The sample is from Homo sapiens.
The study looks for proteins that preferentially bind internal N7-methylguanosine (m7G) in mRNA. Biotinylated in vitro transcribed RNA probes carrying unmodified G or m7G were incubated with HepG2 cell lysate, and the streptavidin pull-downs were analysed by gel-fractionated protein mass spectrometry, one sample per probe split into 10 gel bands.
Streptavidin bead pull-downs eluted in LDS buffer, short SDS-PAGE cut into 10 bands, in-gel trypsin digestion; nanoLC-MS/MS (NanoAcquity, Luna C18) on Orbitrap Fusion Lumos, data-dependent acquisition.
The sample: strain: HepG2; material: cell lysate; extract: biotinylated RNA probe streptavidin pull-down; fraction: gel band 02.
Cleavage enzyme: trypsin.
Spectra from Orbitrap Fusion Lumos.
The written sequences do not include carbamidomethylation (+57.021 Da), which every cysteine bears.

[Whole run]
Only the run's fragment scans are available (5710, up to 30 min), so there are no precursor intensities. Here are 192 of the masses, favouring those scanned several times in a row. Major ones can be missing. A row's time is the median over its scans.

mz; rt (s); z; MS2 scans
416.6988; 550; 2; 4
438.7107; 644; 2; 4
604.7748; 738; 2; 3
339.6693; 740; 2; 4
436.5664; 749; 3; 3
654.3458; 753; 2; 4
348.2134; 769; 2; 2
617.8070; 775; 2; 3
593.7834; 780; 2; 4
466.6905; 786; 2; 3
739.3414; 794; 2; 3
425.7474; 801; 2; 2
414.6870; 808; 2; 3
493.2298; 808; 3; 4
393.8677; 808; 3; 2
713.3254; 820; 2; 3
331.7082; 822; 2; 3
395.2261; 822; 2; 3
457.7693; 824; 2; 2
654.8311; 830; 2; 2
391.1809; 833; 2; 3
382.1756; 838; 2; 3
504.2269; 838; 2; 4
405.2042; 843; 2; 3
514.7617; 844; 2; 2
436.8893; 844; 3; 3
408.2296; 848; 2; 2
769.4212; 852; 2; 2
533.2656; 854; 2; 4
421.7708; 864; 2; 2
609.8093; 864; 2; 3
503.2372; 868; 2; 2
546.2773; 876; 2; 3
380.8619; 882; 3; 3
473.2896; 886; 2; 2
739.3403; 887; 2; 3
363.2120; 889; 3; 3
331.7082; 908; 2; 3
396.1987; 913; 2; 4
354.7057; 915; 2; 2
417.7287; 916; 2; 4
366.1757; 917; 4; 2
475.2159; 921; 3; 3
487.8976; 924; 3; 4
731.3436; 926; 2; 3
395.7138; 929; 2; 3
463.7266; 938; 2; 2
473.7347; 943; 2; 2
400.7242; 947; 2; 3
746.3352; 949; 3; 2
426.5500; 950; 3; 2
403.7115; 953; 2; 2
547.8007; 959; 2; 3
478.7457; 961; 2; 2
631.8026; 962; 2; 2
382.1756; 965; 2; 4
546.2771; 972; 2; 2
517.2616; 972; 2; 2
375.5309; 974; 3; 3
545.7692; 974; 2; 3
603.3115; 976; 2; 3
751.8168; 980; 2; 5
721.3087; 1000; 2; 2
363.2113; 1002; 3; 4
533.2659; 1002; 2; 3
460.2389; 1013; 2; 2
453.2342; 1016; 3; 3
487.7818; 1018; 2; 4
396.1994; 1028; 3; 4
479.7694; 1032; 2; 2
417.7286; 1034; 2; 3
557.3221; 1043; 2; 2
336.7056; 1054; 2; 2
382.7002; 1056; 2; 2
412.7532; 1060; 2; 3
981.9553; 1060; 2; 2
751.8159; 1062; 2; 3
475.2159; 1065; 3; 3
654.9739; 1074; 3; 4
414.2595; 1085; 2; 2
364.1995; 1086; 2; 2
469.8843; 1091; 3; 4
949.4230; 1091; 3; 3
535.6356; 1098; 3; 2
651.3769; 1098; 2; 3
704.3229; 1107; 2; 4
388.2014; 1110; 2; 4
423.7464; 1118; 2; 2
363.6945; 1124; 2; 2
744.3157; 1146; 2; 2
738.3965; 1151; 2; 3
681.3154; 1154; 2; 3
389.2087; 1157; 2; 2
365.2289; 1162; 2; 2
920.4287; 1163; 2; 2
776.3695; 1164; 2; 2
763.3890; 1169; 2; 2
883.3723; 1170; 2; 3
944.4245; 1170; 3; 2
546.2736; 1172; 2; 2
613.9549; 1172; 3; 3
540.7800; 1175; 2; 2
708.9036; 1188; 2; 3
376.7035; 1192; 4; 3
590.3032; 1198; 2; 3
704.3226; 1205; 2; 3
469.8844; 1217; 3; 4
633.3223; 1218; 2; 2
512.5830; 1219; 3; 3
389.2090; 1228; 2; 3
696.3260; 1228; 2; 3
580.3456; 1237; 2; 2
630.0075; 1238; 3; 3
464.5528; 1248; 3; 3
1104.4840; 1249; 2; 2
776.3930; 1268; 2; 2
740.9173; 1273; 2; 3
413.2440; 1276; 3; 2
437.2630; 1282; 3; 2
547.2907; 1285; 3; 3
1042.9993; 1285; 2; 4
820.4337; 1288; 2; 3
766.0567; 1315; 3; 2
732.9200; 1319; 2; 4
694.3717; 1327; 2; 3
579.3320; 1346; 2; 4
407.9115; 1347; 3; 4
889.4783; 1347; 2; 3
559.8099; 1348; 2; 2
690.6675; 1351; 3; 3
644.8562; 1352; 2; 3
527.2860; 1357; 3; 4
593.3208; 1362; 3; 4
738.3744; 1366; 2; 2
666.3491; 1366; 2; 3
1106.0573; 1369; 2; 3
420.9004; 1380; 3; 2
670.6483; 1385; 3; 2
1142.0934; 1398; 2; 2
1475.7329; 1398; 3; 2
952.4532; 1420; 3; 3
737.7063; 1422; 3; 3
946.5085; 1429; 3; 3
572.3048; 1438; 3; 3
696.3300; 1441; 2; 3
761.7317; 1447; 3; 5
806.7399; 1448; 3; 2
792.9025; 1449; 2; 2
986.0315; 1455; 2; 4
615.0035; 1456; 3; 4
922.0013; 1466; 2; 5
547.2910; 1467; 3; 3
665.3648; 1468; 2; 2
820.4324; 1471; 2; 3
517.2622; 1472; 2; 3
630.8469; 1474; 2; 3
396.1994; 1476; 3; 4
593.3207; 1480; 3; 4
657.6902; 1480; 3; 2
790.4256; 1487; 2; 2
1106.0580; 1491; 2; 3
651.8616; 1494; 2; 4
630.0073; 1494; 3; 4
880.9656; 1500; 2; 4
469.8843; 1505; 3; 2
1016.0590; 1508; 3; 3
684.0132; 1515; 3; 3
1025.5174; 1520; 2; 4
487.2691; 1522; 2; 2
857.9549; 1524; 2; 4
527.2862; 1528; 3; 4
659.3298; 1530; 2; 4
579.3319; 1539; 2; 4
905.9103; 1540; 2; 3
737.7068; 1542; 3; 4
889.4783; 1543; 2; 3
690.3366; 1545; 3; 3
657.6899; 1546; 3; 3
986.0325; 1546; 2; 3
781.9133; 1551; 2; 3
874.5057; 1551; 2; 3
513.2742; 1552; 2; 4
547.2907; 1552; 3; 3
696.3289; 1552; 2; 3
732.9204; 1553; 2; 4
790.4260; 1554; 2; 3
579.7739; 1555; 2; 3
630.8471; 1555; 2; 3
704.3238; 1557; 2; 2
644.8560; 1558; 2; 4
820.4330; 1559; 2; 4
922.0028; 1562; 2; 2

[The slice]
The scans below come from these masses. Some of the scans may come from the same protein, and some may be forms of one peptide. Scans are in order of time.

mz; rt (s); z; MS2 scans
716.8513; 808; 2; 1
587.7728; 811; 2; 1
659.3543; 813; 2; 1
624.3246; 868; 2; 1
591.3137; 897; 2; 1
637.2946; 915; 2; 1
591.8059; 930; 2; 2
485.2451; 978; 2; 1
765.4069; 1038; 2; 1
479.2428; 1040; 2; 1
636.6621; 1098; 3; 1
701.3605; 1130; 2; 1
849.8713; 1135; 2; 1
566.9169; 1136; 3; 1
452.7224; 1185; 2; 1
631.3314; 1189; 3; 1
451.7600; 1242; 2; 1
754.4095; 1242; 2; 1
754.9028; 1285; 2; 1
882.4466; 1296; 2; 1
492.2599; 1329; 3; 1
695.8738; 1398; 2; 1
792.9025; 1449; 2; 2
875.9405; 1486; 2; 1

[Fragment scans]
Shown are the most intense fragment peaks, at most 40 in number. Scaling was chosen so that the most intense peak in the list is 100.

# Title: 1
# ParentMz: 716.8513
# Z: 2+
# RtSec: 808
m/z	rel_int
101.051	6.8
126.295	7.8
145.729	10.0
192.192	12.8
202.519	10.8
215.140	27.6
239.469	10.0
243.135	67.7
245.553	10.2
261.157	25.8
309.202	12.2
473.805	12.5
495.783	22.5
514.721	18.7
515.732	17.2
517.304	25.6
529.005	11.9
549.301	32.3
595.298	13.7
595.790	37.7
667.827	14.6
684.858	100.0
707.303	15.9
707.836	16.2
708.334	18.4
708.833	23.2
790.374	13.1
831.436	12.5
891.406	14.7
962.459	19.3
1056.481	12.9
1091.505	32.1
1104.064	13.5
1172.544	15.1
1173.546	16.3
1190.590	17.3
Proposed sequence: LEVQ(deam)ATDREENK
Match confidence: 99%
Other candidates: nothing close
Ion assignments: 243.135 (b2); 595.790 (y10++); 1091.505 (y9); 215.140 (a2); 261.157 (y2); 708.833 (precursor-NH3++ isotope); 962.459 (y8); 708.334 (precursor-NH3++); 1173.546 (y10-NH3); 1172.544 (b10); 790.374 (y6)

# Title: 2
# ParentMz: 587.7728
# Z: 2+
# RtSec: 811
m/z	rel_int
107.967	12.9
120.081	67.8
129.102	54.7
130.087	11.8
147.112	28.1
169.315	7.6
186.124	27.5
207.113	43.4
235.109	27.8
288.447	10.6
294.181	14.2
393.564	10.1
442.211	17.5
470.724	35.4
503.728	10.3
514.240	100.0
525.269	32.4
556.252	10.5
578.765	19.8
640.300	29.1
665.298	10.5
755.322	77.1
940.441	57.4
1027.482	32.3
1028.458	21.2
Proposed sequence: FSGKDDGSSFK
Match confidence: 99%
Other candidates: nothing close
Ion assignments: 514.240 (y10++); 755.322 (y7); 120.081 (imm. F); 940.441 (y9); 129.102 (y1-H2O); 207.113 (a2); 470.724 (y9++); 525.269 (y5); 1027.482 (y10); 640.300 (y6); 147.112 (y1); 235.109 (b2); 186.124 (internal-GK); 578.765 (precursor-H2O++); 442.211 (y8++); 294.181 (y2); 130.087 (y1-NH3)

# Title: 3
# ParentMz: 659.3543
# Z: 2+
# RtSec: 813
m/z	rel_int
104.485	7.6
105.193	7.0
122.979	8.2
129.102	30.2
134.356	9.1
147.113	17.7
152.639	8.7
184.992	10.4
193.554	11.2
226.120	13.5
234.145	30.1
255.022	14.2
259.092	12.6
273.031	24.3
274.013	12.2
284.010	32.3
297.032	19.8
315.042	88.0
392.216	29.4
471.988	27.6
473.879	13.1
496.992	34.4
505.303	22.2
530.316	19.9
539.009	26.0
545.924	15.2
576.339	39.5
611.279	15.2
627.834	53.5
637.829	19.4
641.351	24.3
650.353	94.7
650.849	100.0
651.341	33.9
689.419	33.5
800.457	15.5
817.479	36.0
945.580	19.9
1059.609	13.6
Proposed sequence: EENKQIALGTSK
Match confidence: 99%
Other candidates: nothing close
Ion assignments: 650.849 (precursor-NH3++); 650.353 (precursor-H2O++); 576.339 (y6); 817.479 (y8); 689.419 (y7); 129.102 (y1-H2O); 234.145 (y2); 392.216 (y4); 505.303 (y5); 530.316 (y10++); 945.580 (y9); 147.113 (y1); 800.457 (y8-NH3); 611.279 (b5-H2O); 1059.609 (y10); 259.092 (b2)

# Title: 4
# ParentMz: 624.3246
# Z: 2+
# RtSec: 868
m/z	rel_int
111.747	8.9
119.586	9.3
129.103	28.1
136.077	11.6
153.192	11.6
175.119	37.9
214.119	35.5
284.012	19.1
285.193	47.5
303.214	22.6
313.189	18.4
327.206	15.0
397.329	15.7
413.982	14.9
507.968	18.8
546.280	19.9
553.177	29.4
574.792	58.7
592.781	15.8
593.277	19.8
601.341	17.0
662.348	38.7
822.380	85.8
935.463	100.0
Proposed sequence: VGGVLCTEEKR
Match confidence: 99%
Other candidates: nothing close
Ion assignments: 935.463 (y7); 822.380 (y6); 574.792 (y10++); 285.193 (a4); 662.348 (y5); 175.119 (y1); 214.119 (b3); 129.103 (a2); 303.214 (y2); 546.280 (y9++); 313.189 (b4); 327.206 (internal-GGVL)

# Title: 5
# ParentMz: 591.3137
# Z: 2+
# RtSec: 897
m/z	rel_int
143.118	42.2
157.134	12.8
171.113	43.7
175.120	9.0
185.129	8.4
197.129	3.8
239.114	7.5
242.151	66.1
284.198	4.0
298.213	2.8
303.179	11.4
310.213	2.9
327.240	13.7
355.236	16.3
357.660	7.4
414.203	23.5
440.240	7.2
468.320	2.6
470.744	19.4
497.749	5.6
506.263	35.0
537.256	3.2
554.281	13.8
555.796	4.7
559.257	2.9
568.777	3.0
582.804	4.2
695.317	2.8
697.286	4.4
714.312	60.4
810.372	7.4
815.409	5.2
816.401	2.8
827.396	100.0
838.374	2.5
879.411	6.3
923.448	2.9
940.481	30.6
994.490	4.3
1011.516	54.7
Proposed sequence: AVAILCNHQR
Match confidence: 99%
Other candidates: nothing close
Ion assignments: 827.396 (y6); 242.151 (b3); 714.312 (y5); 1011.516 (y8); 171.113 (b2); 143.118 (a2); 506.263 (y8++); 940.481 (y7); 414.203 (y6++); 470.744 (y7++); 355.236 (b4); 554.281 (y4); 327.240 (a4); 157.134 (internal-AI-CO); 303.179 (y2); 175.120 (y1); 185.129 (internal-AI); 810.372 (y6-NH3); 357.660 (y5++); 440.240 (y3); 497.749 (y8-NH3++); 555.796 (y9++); 697.286 (y5-NH3); 994.490 (y8-NH3); 582.804 (precursor-NH3++); 284.198 (internal-VAI); 537.256 (y4-NH3); 923.448 (y7-NH3); 298.213 (internal-AIL); 468.320 (b5)

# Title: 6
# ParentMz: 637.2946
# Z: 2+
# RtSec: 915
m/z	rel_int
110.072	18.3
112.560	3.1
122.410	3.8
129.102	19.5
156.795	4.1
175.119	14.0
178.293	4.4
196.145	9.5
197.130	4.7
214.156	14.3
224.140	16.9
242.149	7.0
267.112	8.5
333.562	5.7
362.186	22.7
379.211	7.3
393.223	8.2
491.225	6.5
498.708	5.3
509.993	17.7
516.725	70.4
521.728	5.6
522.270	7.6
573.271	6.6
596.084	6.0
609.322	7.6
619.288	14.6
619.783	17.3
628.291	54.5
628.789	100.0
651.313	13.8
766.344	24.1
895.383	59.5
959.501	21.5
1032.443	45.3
Proposed sequence: QLHEDEEFAR
Match confidence: 99%
Other candidates: nothing close
Ion assignments: 628.789 (precursor-NH3++); 516.725 (y8++); 895.383 (y7); 628.291 (precursor-H2O++); 1032.443 (y8); 766.344 (y6); 362.186 (b3-NH3); 110.072 (imm. H); 224.140 (b2-H2O); 214.156 (a2); 175.119 (y1); 651.313 (y5); 267.112 (internal-HE); 393.223 (y3); 522.270 (y4); 379.211 (b3); 242.149 (b2); 573.271 (y9++); 491.225 (b4-NH3)

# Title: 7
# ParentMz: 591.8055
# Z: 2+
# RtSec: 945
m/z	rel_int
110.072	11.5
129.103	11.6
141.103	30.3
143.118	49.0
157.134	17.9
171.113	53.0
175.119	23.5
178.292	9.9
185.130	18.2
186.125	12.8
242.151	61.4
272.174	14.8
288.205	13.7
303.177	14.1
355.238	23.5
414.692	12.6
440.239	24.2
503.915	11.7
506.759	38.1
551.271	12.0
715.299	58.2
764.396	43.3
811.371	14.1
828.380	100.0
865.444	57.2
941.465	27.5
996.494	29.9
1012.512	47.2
Relative to scan 5, the neutral mass is about 0.98 Da heavier. The peaks in common include scan 5's b2, b3, b4, y1, y2 and y3. Shifted by that mass, divided by the ion's charge: that scan's y5 to 715.299, y6 to 828.380, y6++ to 414.692, y7 to 941.465, y8 to 1012.512.
Proposed sequence: AVAILCN(deam)HQR
Match confidence: 98%
Other candidates: nothing close
Ion assignments: 828.380 (y6); 242.151 (b3); 715.299 (y5); 171.113 (b2); 143.118 (a2); 1012.512 (y8); 506.759 (y8++); 941.465 (y7); 440.239 (y3); 355.238 (b4); 175.119 (y1); 185.130 (internal-AI); 157.134 (internal-AI-CO); 303.177 (y2); 414.692 (y6++); 110.072 (imm. H)

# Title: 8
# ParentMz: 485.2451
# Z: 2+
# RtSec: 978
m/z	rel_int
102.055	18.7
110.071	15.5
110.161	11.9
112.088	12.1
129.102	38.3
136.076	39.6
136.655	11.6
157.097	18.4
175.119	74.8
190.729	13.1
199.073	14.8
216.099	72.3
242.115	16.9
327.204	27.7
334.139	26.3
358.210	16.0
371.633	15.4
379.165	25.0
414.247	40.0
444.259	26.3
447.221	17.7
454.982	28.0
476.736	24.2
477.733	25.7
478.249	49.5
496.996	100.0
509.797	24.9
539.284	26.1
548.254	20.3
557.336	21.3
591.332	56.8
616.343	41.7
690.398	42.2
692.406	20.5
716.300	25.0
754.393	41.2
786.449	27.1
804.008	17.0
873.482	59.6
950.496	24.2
Proposed sequence: TNYLVM(ox)GR
Match confidence: 99%
Other candidates: nothing close
Ion assignments: 175.119 (y1); 216.099 (b2); 591.332 (y5); 478.249 (y4); 690.398 (y6-CH4SO); 754.393 (y6); 414.247 (y4-CH4SO); 136.076 (imm. Y); 379.165 (b3); 476.736 (precursor-NH3++); 199.073 (b2-NH3); 112.088 (imm. R-NH3)

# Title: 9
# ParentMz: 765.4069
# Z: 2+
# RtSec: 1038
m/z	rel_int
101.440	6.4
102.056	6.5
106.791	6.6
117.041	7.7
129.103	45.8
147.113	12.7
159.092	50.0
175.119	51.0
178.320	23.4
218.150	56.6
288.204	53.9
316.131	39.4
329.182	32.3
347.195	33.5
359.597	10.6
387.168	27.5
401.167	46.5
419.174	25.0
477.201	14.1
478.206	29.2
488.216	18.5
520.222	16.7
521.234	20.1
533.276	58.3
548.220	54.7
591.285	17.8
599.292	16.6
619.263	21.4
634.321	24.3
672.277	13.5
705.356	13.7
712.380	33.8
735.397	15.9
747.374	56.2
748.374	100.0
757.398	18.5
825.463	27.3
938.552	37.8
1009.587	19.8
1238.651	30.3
Proposed sequence: KYNDALIISEHAR
Match confidence: 99%
Other candidates: nothing close
Ion assignments: 175.119 (y1); 938.552 (y8); 712.380 (y6); 1238.651 (y11); 825.463 (y7); 634.321 (b11-NH3++); 521.234 (b4); 1009.587 (y9); 599.292 (y5); 705.356 (b6); 102.056 (imm. E)

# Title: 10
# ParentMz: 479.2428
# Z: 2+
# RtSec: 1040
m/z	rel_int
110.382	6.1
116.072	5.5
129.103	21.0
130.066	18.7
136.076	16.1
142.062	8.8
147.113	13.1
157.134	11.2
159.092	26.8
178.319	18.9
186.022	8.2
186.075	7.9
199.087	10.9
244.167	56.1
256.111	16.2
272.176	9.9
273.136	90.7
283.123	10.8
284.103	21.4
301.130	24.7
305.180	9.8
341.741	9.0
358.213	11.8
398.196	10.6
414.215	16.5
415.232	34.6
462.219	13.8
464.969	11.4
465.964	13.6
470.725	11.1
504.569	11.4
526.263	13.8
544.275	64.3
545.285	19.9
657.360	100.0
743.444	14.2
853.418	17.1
Proposed sequence: NWIEGNPK
Match confidence: 99%
Other candidates: nothing close
Ion assignments: 657.360 (y6); 273.136 (a2); 544.275 (y5); 244.167 (y2); 415.232 (y4); 159.092 (imm. W); 301.130 (b2); 284.103 (b2-NH3); 129.103 (y1-H2O); 414.215 (b3); 526.263 (y5-H2O); 147.113 (y1); 358.213 (y3); 283.123 (b2-H2O)

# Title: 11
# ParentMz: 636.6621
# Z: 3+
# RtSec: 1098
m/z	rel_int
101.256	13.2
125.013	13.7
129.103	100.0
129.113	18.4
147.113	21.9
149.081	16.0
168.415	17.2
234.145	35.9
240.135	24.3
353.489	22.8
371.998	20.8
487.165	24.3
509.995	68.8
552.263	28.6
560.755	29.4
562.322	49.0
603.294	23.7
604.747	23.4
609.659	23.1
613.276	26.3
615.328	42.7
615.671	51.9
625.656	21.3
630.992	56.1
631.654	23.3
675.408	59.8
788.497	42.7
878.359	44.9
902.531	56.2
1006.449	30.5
Proposed sequence: KEM(ox)TNEEKNIITNLSK
Match confidence: 90%
Other candidates: nothing close
Ion assignments: 129.103 (y1-H2O); 675.408 (y6); 902.531 (y8); 630.992 (precursor-NH3+++); 562.322 (y5); 878.359 (b7); 788.497 (y7); 615.328 (precursor-CH4SO+++); 234.145 (y2); 1006.449 (b8); 560.755 (b9++); 240.135 (b2-H2O); 147.113 (y1)

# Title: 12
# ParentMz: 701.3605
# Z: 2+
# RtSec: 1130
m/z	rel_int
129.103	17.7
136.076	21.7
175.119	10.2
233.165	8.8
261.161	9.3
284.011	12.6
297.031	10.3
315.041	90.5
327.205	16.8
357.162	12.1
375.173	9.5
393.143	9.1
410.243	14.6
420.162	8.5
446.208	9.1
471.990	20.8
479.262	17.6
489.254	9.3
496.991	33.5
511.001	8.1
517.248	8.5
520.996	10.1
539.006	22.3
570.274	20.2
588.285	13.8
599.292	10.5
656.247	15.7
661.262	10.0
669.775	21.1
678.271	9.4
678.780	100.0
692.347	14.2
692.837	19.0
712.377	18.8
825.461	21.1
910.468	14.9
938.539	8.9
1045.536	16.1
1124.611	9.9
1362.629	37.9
Against scan 9, this peptide measures about 128.09 Da lighter. The peaks in common include scan 9's y1, y5, y6, y7 and y8. Shifted by that mass: that scan's b4 to 393.143 (b3 here).
Proposed sequence: YNDALIISEHAR
Match confidence: 99%
Other candidates: nothing close
Ion assignments: 136.076 (imm. Y); 825.461 (y7); 570.274 (b10-NH3++); 712.377 (y6); 599.292 (y5); 175.119 (y1); 1124.611 (y10); 393.143 (b3); 938.539 (y8)

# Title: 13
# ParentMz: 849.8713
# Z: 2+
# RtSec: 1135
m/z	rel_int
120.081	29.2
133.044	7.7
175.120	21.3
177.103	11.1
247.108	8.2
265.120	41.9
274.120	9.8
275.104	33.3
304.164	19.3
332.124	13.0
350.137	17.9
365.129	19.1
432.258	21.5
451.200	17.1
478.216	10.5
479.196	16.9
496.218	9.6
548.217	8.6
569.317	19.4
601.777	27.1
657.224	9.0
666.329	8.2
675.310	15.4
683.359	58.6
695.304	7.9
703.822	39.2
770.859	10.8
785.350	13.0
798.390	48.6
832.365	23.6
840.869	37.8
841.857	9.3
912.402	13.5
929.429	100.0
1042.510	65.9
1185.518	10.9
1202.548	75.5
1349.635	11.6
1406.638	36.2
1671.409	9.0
Proposed sequence: EYGFCIMDNHKER
Match confidence: 99%
Other candidates: nothing close
Ion assignments: 929.429 (y7); 1202.548 (y9); 1042.510 (y8); 683.359 (y5); 798.390 (y6); 265.120 (a2); 703.822 (y11++); 840.869 (precursor-H2O++); 1406.638 (y11); 275.104 (b2-H2O); 120.081 (imm. F); 601.777 (y9++); 432.258 (y3); 175.120 (y1); 569.317 (y4); 304.164 (y2); 365.129 (internal-GFC); 350.137 (b3); 479.196 (b4-H2O); 675.310 (y10++); 912.402 (y7-NH3); 785.350 (y12++); 332.124 (b3-H2O); 1185.518 (y9-NH3); 478.216 (internal-GFCI); 274.120 (internal-CI); 666.329 (y5-NH3); 695.304 (y11-NH3++); 133.044 (imm. C(cam))

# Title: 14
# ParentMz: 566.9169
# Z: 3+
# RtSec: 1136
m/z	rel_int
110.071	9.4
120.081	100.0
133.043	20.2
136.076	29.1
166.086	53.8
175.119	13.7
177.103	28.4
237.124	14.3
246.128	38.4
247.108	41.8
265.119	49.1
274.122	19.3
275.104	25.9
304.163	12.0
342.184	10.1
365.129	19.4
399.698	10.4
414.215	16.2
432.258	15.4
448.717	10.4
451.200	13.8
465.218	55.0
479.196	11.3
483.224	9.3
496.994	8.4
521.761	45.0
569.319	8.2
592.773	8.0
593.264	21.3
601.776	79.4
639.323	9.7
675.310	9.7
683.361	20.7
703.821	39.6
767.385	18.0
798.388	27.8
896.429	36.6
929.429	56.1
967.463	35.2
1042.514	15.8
The same neutral mass as scan 13, at another charge and at about the same time. Recurring here: that scan's y4, y5, y6, y7, y8, y9++, y10++ and y11++.
Proposed sequence: EYGFCIMDNHKER
Match confidence: 99%
Other candidates: nothing close
Ion assignments: 120.081 (imm. F); 601.776 (y9++); 929.429 (y7); 465.218 (y7++); 265.119 (a2); 521.761 (y8++); 703.821 (y11++); 246.128 (internal-CI-CO); 136.076 (imm. Y); 798.388 (y6); 275.104 (b2-H2O); 593.264 (y9-NH3++); 683.361 (y5); 133.043 (imm. C(cam)); 365.129 (internal-GFC); 274.122 (internal-CI); 1042.514 (y8); 432.258 (y3); 175.119 (y1); 304.163 (y2); 479.196 (b4-H2O); 399.698 (y6++); 342.184 (y5++); 675.310 (y10++); 110.071 (imm. H); 569.319 (y4); 592.773 (y9-H2O++)

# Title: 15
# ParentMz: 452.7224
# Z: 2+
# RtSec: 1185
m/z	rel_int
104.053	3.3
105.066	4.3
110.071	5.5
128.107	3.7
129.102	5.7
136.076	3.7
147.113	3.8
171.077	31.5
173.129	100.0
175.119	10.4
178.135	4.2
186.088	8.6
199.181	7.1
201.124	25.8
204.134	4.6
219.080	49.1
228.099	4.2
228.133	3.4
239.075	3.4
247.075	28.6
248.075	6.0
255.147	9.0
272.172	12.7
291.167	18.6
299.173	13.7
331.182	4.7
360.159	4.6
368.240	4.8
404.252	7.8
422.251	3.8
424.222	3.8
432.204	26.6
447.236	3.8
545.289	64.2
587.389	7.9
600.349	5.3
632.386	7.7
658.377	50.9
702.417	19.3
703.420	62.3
Proposed sequence: DMLLCPR
Match confidence: 99%
Other candidates: nothing close
Ion assignments: 545.289 (y4); 658.377 (y5); 219.080 (a2); 247.075 (b2); 432.204 (y3); 272.172 (y2); 175.119 (y1); 255.147 (y2-NH3); 360.159 (b3); 104.053 (imm. M)

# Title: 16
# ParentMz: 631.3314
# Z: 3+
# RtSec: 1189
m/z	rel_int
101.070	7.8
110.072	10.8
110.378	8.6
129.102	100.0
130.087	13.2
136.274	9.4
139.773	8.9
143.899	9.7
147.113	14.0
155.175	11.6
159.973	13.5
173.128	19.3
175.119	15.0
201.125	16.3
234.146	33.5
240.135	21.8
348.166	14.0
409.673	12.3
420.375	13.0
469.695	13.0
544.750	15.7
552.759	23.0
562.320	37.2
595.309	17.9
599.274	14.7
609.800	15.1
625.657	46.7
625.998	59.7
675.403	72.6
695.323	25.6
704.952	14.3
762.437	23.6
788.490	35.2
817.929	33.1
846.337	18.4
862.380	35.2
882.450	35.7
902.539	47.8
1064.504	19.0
Compared with scan 11, the neutral mass is about 15.99 Da lighter. The peaks in common include that scan's y1, y2, y5, y6, y7 and y8. Moved by the same mass, divided by the ion's charge: scan 11's b9++ to 552.759.
Proposed sequence: KEMTNEEKNIITNLSK
Match confidence: 99%
Other candidates: nothing close
Ion assignments: 129.102 (y1-H2O); 675.403 (y6); 902.539 (y8); 625.657 (precursor-NH3+++); 562.320 (y5); 882.450 (y15++); 788.490 (y7); 234.146 (y2); 817.929 (y14++); 552.759 (b9++); 240.135 (b2-H2O); 173.128 (internal-LS-CO); 201.125 (internal-LS); 147.113 (y1); 130.087 (y1-NH3)

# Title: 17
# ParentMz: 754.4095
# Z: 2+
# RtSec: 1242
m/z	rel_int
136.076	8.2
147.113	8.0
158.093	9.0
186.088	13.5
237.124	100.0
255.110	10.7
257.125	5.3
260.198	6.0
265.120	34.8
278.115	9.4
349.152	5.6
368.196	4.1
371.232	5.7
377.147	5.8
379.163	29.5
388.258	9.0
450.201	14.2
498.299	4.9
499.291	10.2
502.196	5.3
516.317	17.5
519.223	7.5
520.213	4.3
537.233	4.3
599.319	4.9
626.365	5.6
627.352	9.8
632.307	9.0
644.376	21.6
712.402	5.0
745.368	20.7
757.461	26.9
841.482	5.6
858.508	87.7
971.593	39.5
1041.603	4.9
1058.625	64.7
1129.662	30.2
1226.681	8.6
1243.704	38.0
Proposed sequence: TYNASITLQQQLK
Match confidence: 99%
Other candidates: nothing close
Ion assignments: 237.124 (a2); 858.508 (y7); 1058.625 (y9); 971.593 (y8); 1243.704 (y11); 265.120 (b2); 1129.662 (y10); 379.163 (b3); 757.461 (y6); 644.376 (y5); 516.317 (y4); 450.201 (b4); 186.088 (internal-NA); 499.291 (y4-NH3); 627.352 (y5-NH3); 278.115 (internal-YN); 632.307 (b6-H2O); 158.093 (internal-NA-CO); 388.258 (y3); 1226.681 (y11-NH3); 136.076 (imm. Y); 147.113 (y1); 519.223 (b5-H2O); 260.198 (y2); 371.232 (y3-NH3); 841.482 (y7-NH3); 349.152 (internal-YNA); 257.125 (internal-QQ); 1041.603 (y9-NH3); 537.233 (b5)

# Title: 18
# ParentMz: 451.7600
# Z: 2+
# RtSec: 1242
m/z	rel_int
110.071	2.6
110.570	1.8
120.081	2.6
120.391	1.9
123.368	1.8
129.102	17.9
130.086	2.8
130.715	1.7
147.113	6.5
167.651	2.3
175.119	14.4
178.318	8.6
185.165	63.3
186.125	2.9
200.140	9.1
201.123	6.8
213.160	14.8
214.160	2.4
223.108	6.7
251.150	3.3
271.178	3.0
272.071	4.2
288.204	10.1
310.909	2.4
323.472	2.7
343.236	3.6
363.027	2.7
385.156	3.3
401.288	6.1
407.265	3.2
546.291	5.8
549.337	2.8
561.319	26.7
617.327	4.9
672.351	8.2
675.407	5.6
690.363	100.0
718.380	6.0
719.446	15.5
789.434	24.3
Proposed sequence: LVECLLR
Match confidence: 99%
Other candidates: nothing close
Ion assignments: 690.363 (y5); 185.165 (a2); 561.319 (y4); 789.434 (y6); 213.160 (b2); 175.119 (y1); 288.204 (y2); 672.351 (y5-H2O); 401.288 (y3); 271.178 (y2-NH3)

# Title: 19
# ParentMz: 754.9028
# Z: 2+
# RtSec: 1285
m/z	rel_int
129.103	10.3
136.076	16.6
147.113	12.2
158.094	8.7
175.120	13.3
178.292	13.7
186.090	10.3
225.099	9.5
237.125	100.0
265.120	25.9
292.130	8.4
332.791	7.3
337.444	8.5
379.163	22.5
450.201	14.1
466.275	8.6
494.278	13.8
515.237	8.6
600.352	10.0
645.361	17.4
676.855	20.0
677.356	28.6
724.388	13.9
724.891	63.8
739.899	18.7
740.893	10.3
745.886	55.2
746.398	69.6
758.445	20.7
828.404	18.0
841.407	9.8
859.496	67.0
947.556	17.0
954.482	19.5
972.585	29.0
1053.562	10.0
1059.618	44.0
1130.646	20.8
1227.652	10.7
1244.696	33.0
Proposed sequence: TYNASITLQ(deam)QQLK
Match confidence: 40%
Other candidates: TYNASITLQQ(deam)QLK 35%; TYNASITLQQQ(deam)LK 25%
Same sequence; the site is what is uncertain.
Ion assignments (top candidate): 237.125 (a2); 746.398 (precursor-NH3++); 859.496 (y7); 1059.618 (y9); 1244.696 (y11); 972.585 (y8); 265.120 (b2); 379.163 (b3); 1130.646 (y10); 758.445 (y6); 645.361 (y5); 136.076 (imm. Y); 450.201 (b4); 147.113 (y1); 1227.652 (y11-NH3); 129.103 (y1-H2O); 186.090 (internal-NA); 158.094 (internal-NA-CO)

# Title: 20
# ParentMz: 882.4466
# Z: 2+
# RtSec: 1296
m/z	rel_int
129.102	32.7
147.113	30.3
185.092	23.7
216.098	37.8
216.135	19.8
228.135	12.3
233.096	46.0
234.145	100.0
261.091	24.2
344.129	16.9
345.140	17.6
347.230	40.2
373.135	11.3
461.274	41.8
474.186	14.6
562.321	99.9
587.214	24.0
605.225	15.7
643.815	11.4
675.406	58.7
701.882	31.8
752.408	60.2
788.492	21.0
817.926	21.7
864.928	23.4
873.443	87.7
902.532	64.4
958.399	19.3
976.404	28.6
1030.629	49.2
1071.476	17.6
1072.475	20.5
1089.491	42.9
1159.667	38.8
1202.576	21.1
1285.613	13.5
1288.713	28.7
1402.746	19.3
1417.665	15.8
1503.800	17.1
Relative to scan 16, this peptide measures about 128.09 Da lighter. The peaks in common include scan 16's y1, y2, y5, y6, y7, y8 and y14++.
Proposed sequence: EMTNEEKNIITNLSK
Match confidence: 99%
Other candidates: nothing close
Ion assignments: 234.145 (y2); 562.321 (y5); 873.443 (precursor-H2O++); 902.532 (y8); 752.408 (y13++); 675.406 (y6); 1030.629 (y9); 233.096 (a2); 1089.491 (b9); 461.274 (y4); 347.230 (y3); 1159.667 (y10); 216.098 (internal-TN); 129.102 (y1-H2O); 701.882 (y12++); 147.113 (y1); 1288.713 (y11); 976.404 (b8); 261.091 (b2); 587.214 (b5-H2O); 817.926 (y14++); 1202.576 (b10); 788.492 (y7); 1072.475 (b9-H2O isotope); 216.135 (y2-H2O); 958.399 (b8-H2O); 1402.746 (y12); 345.140 (internal-TNE); 1071.476 (b9-H2O); 1503.800 (y13); 344.129 (b3-H2O); 1417.665 (b12); 605.225 (b5); 474.186 (internal-TNEE); 1285.613 (b11-H2O); 228.135 (internal-NI); 373.135 (internal-NEE)

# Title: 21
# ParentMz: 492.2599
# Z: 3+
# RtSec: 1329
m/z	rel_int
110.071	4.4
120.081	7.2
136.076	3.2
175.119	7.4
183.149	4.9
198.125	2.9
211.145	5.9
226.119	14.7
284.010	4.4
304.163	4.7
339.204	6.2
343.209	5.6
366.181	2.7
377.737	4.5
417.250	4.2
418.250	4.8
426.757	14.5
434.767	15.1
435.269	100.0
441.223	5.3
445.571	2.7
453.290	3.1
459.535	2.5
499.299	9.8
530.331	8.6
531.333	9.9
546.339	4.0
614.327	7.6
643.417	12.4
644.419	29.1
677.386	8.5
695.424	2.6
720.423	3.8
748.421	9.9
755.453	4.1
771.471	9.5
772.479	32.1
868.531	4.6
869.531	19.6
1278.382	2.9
Proposed sequence: none found
Some peaks fit a peptide that may have been co-isolated: IPQLLLER [z=2] - 175.119 (y1); 211.145 (b2); 304.163 (y2); 339.204 (b3); 530.331 (y4); 643.417 (y5); 771.471 (y6); 868.531 (y7)

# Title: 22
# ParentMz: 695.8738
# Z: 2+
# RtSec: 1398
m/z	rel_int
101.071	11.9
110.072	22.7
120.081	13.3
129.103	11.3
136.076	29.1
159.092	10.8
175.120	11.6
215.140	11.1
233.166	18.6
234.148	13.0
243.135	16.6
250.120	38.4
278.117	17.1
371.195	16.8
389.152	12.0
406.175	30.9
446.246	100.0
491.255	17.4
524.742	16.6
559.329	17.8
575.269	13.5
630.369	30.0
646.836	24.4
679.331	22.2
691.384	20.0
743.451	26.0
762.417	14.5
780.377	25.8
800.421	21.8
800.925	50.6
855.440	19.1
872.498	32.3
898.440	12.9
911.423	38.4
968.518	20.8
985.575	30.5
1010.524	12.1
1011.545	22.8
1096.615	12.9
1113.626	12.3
Proposed sequence: NYQLELALPAMK
Match confidence: 99%
Other candidates: nothing close
Ion assignments: 446.246 (y4); 250.120 (a2); 872.498 (y8); 406.175 (b3); 985.575 (y9); 630.369 (y6); 136.076 (imm. Y); 743.451 (y7); 559.329 (y5); 278.117 (b2); 371.195 (internal-QLE); 243.135 (internal-LE); 1096.615 (y10-NH3); 1113.626 (y10); 389.152 (b3-NH3); 101.071 (imm. Q); 129.103 (y1-H2O); 215.140 (internal-LE-CO)

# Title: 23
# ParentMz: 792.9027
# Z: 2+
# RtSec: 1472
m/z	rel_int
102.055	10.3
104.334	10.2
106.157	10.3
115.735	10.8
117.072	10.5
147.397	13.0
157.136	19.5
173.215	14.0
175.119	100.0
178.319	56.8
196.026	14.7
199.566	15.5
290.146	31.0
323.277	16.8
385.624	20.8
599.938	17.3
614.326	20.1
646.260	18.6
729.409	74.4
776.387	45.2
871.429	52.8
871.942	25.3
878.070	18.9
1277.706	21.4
Proposed sequence: unidentified

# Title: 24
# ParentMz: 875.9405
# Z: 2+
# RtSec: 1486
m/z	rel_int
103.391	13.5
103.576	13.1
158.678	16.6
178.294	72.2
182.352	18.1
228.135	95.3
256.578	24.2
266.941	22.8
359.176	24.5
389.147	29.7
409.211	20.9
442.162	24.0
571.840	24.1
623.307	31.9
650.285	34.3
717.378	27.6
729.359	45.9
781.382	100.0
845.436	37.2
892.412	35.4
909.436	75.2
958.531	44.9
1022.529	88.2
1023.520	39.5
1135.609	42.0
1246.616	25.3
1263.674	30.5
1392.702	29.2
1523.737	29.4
Proposed sequence: LNMEQLLQSASM(ox)ELK
Match confidence: 99%
Other candidates: nothing close
Ion assignments: 781.382 (y7); 228.135 (b2); 1022.529 (y9); 909.436 (y8); 729.359 (b6); 1135.609 (y10); 845.436 (y8-CH4SO); 892.412 (y8-NH3); 623.307 (y5); 1263.674 (y11); 389.147 (internal-MEQ); 1523.737 (y13); 1392.702 (y12); 717.378 (y7-CH4SO); 1246.616 (y11-NH3); 359.176 (b3)

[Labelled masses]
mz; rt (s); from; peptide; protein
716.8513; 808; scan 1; LEVQ(deam)ATDREENK; TOP1
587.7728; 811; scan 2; FSGKDDGSSFK; RFC1
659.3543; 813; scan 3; EENKQIALGTSK; TOP1
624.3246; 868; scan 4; VGGVLCTEEKR; UBN1
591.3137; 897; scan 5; AVAILCNHQR; TOP1
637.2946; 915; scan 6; QLHEDEEFAR; RFC1
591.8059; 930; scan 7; AVAILCN(deam)HQR; TOP1
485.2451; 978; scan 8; TNYLVM(ox)GR; RFC1
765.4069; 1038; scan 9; KYNDALIISEHAR; RIGI
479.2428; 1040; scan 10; NWIEGNPK; RIGI
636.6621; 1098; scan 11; KEM(ox)TNEEKNIITNLSK; TOP1
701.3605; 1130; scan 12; YNDALIISEHAR; RIGI
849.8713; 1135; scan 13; EYGFCIMDNHKER; TOP1
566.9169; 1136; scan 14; EYGFCIMDNHKER; TOP1
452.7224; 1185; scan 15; DMLLCPR; ZC3H7B
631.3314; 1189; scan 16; KEMTNEEKNIITNLSK; TOP1
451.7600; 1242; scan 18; LVECLLR; RIGI
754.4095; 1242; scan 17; TYNASITLQQQLK; TOP1
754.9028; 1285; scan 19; TYNASITLQ(deam)QQLK (site uncertain); TOP1
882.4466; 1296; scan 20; EMTNEEKNIITNLSK; TOP1
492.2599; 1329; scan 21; unlabelled; -
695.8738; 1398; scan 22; NYQLELALPAMK; RIGI
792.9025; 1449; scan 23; unlabelled; -
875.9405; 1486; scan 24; LNMEQLLQSASM(ox)ELK; GPC3

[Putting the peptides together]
- Scans 1, 3, 5, 7, 11, 13, 14, 16, 17, 19 and 20: 7 peptides of DNA topoisomerase 1 (TOP1, P11387). These scans cover residues 284-299, 337-349, 591-603, 625-634 and 701-720 of its 765 residues.
- Scans 2, 6 and 8: 3 peptides of Replication factor C subunit 1 (RFC1, P35251). These scans cover residues 218-227, 445-452 and 635-645 of its 1148 residues.
- Scans 9, 10, 12, 18 and 22: 5 peptides of Antiviral innate immune response receptor RIG-I (RIGI, O95786). These scans cover residues 155-161, 245-256, 547-559 and 645-652 of its 925 residues.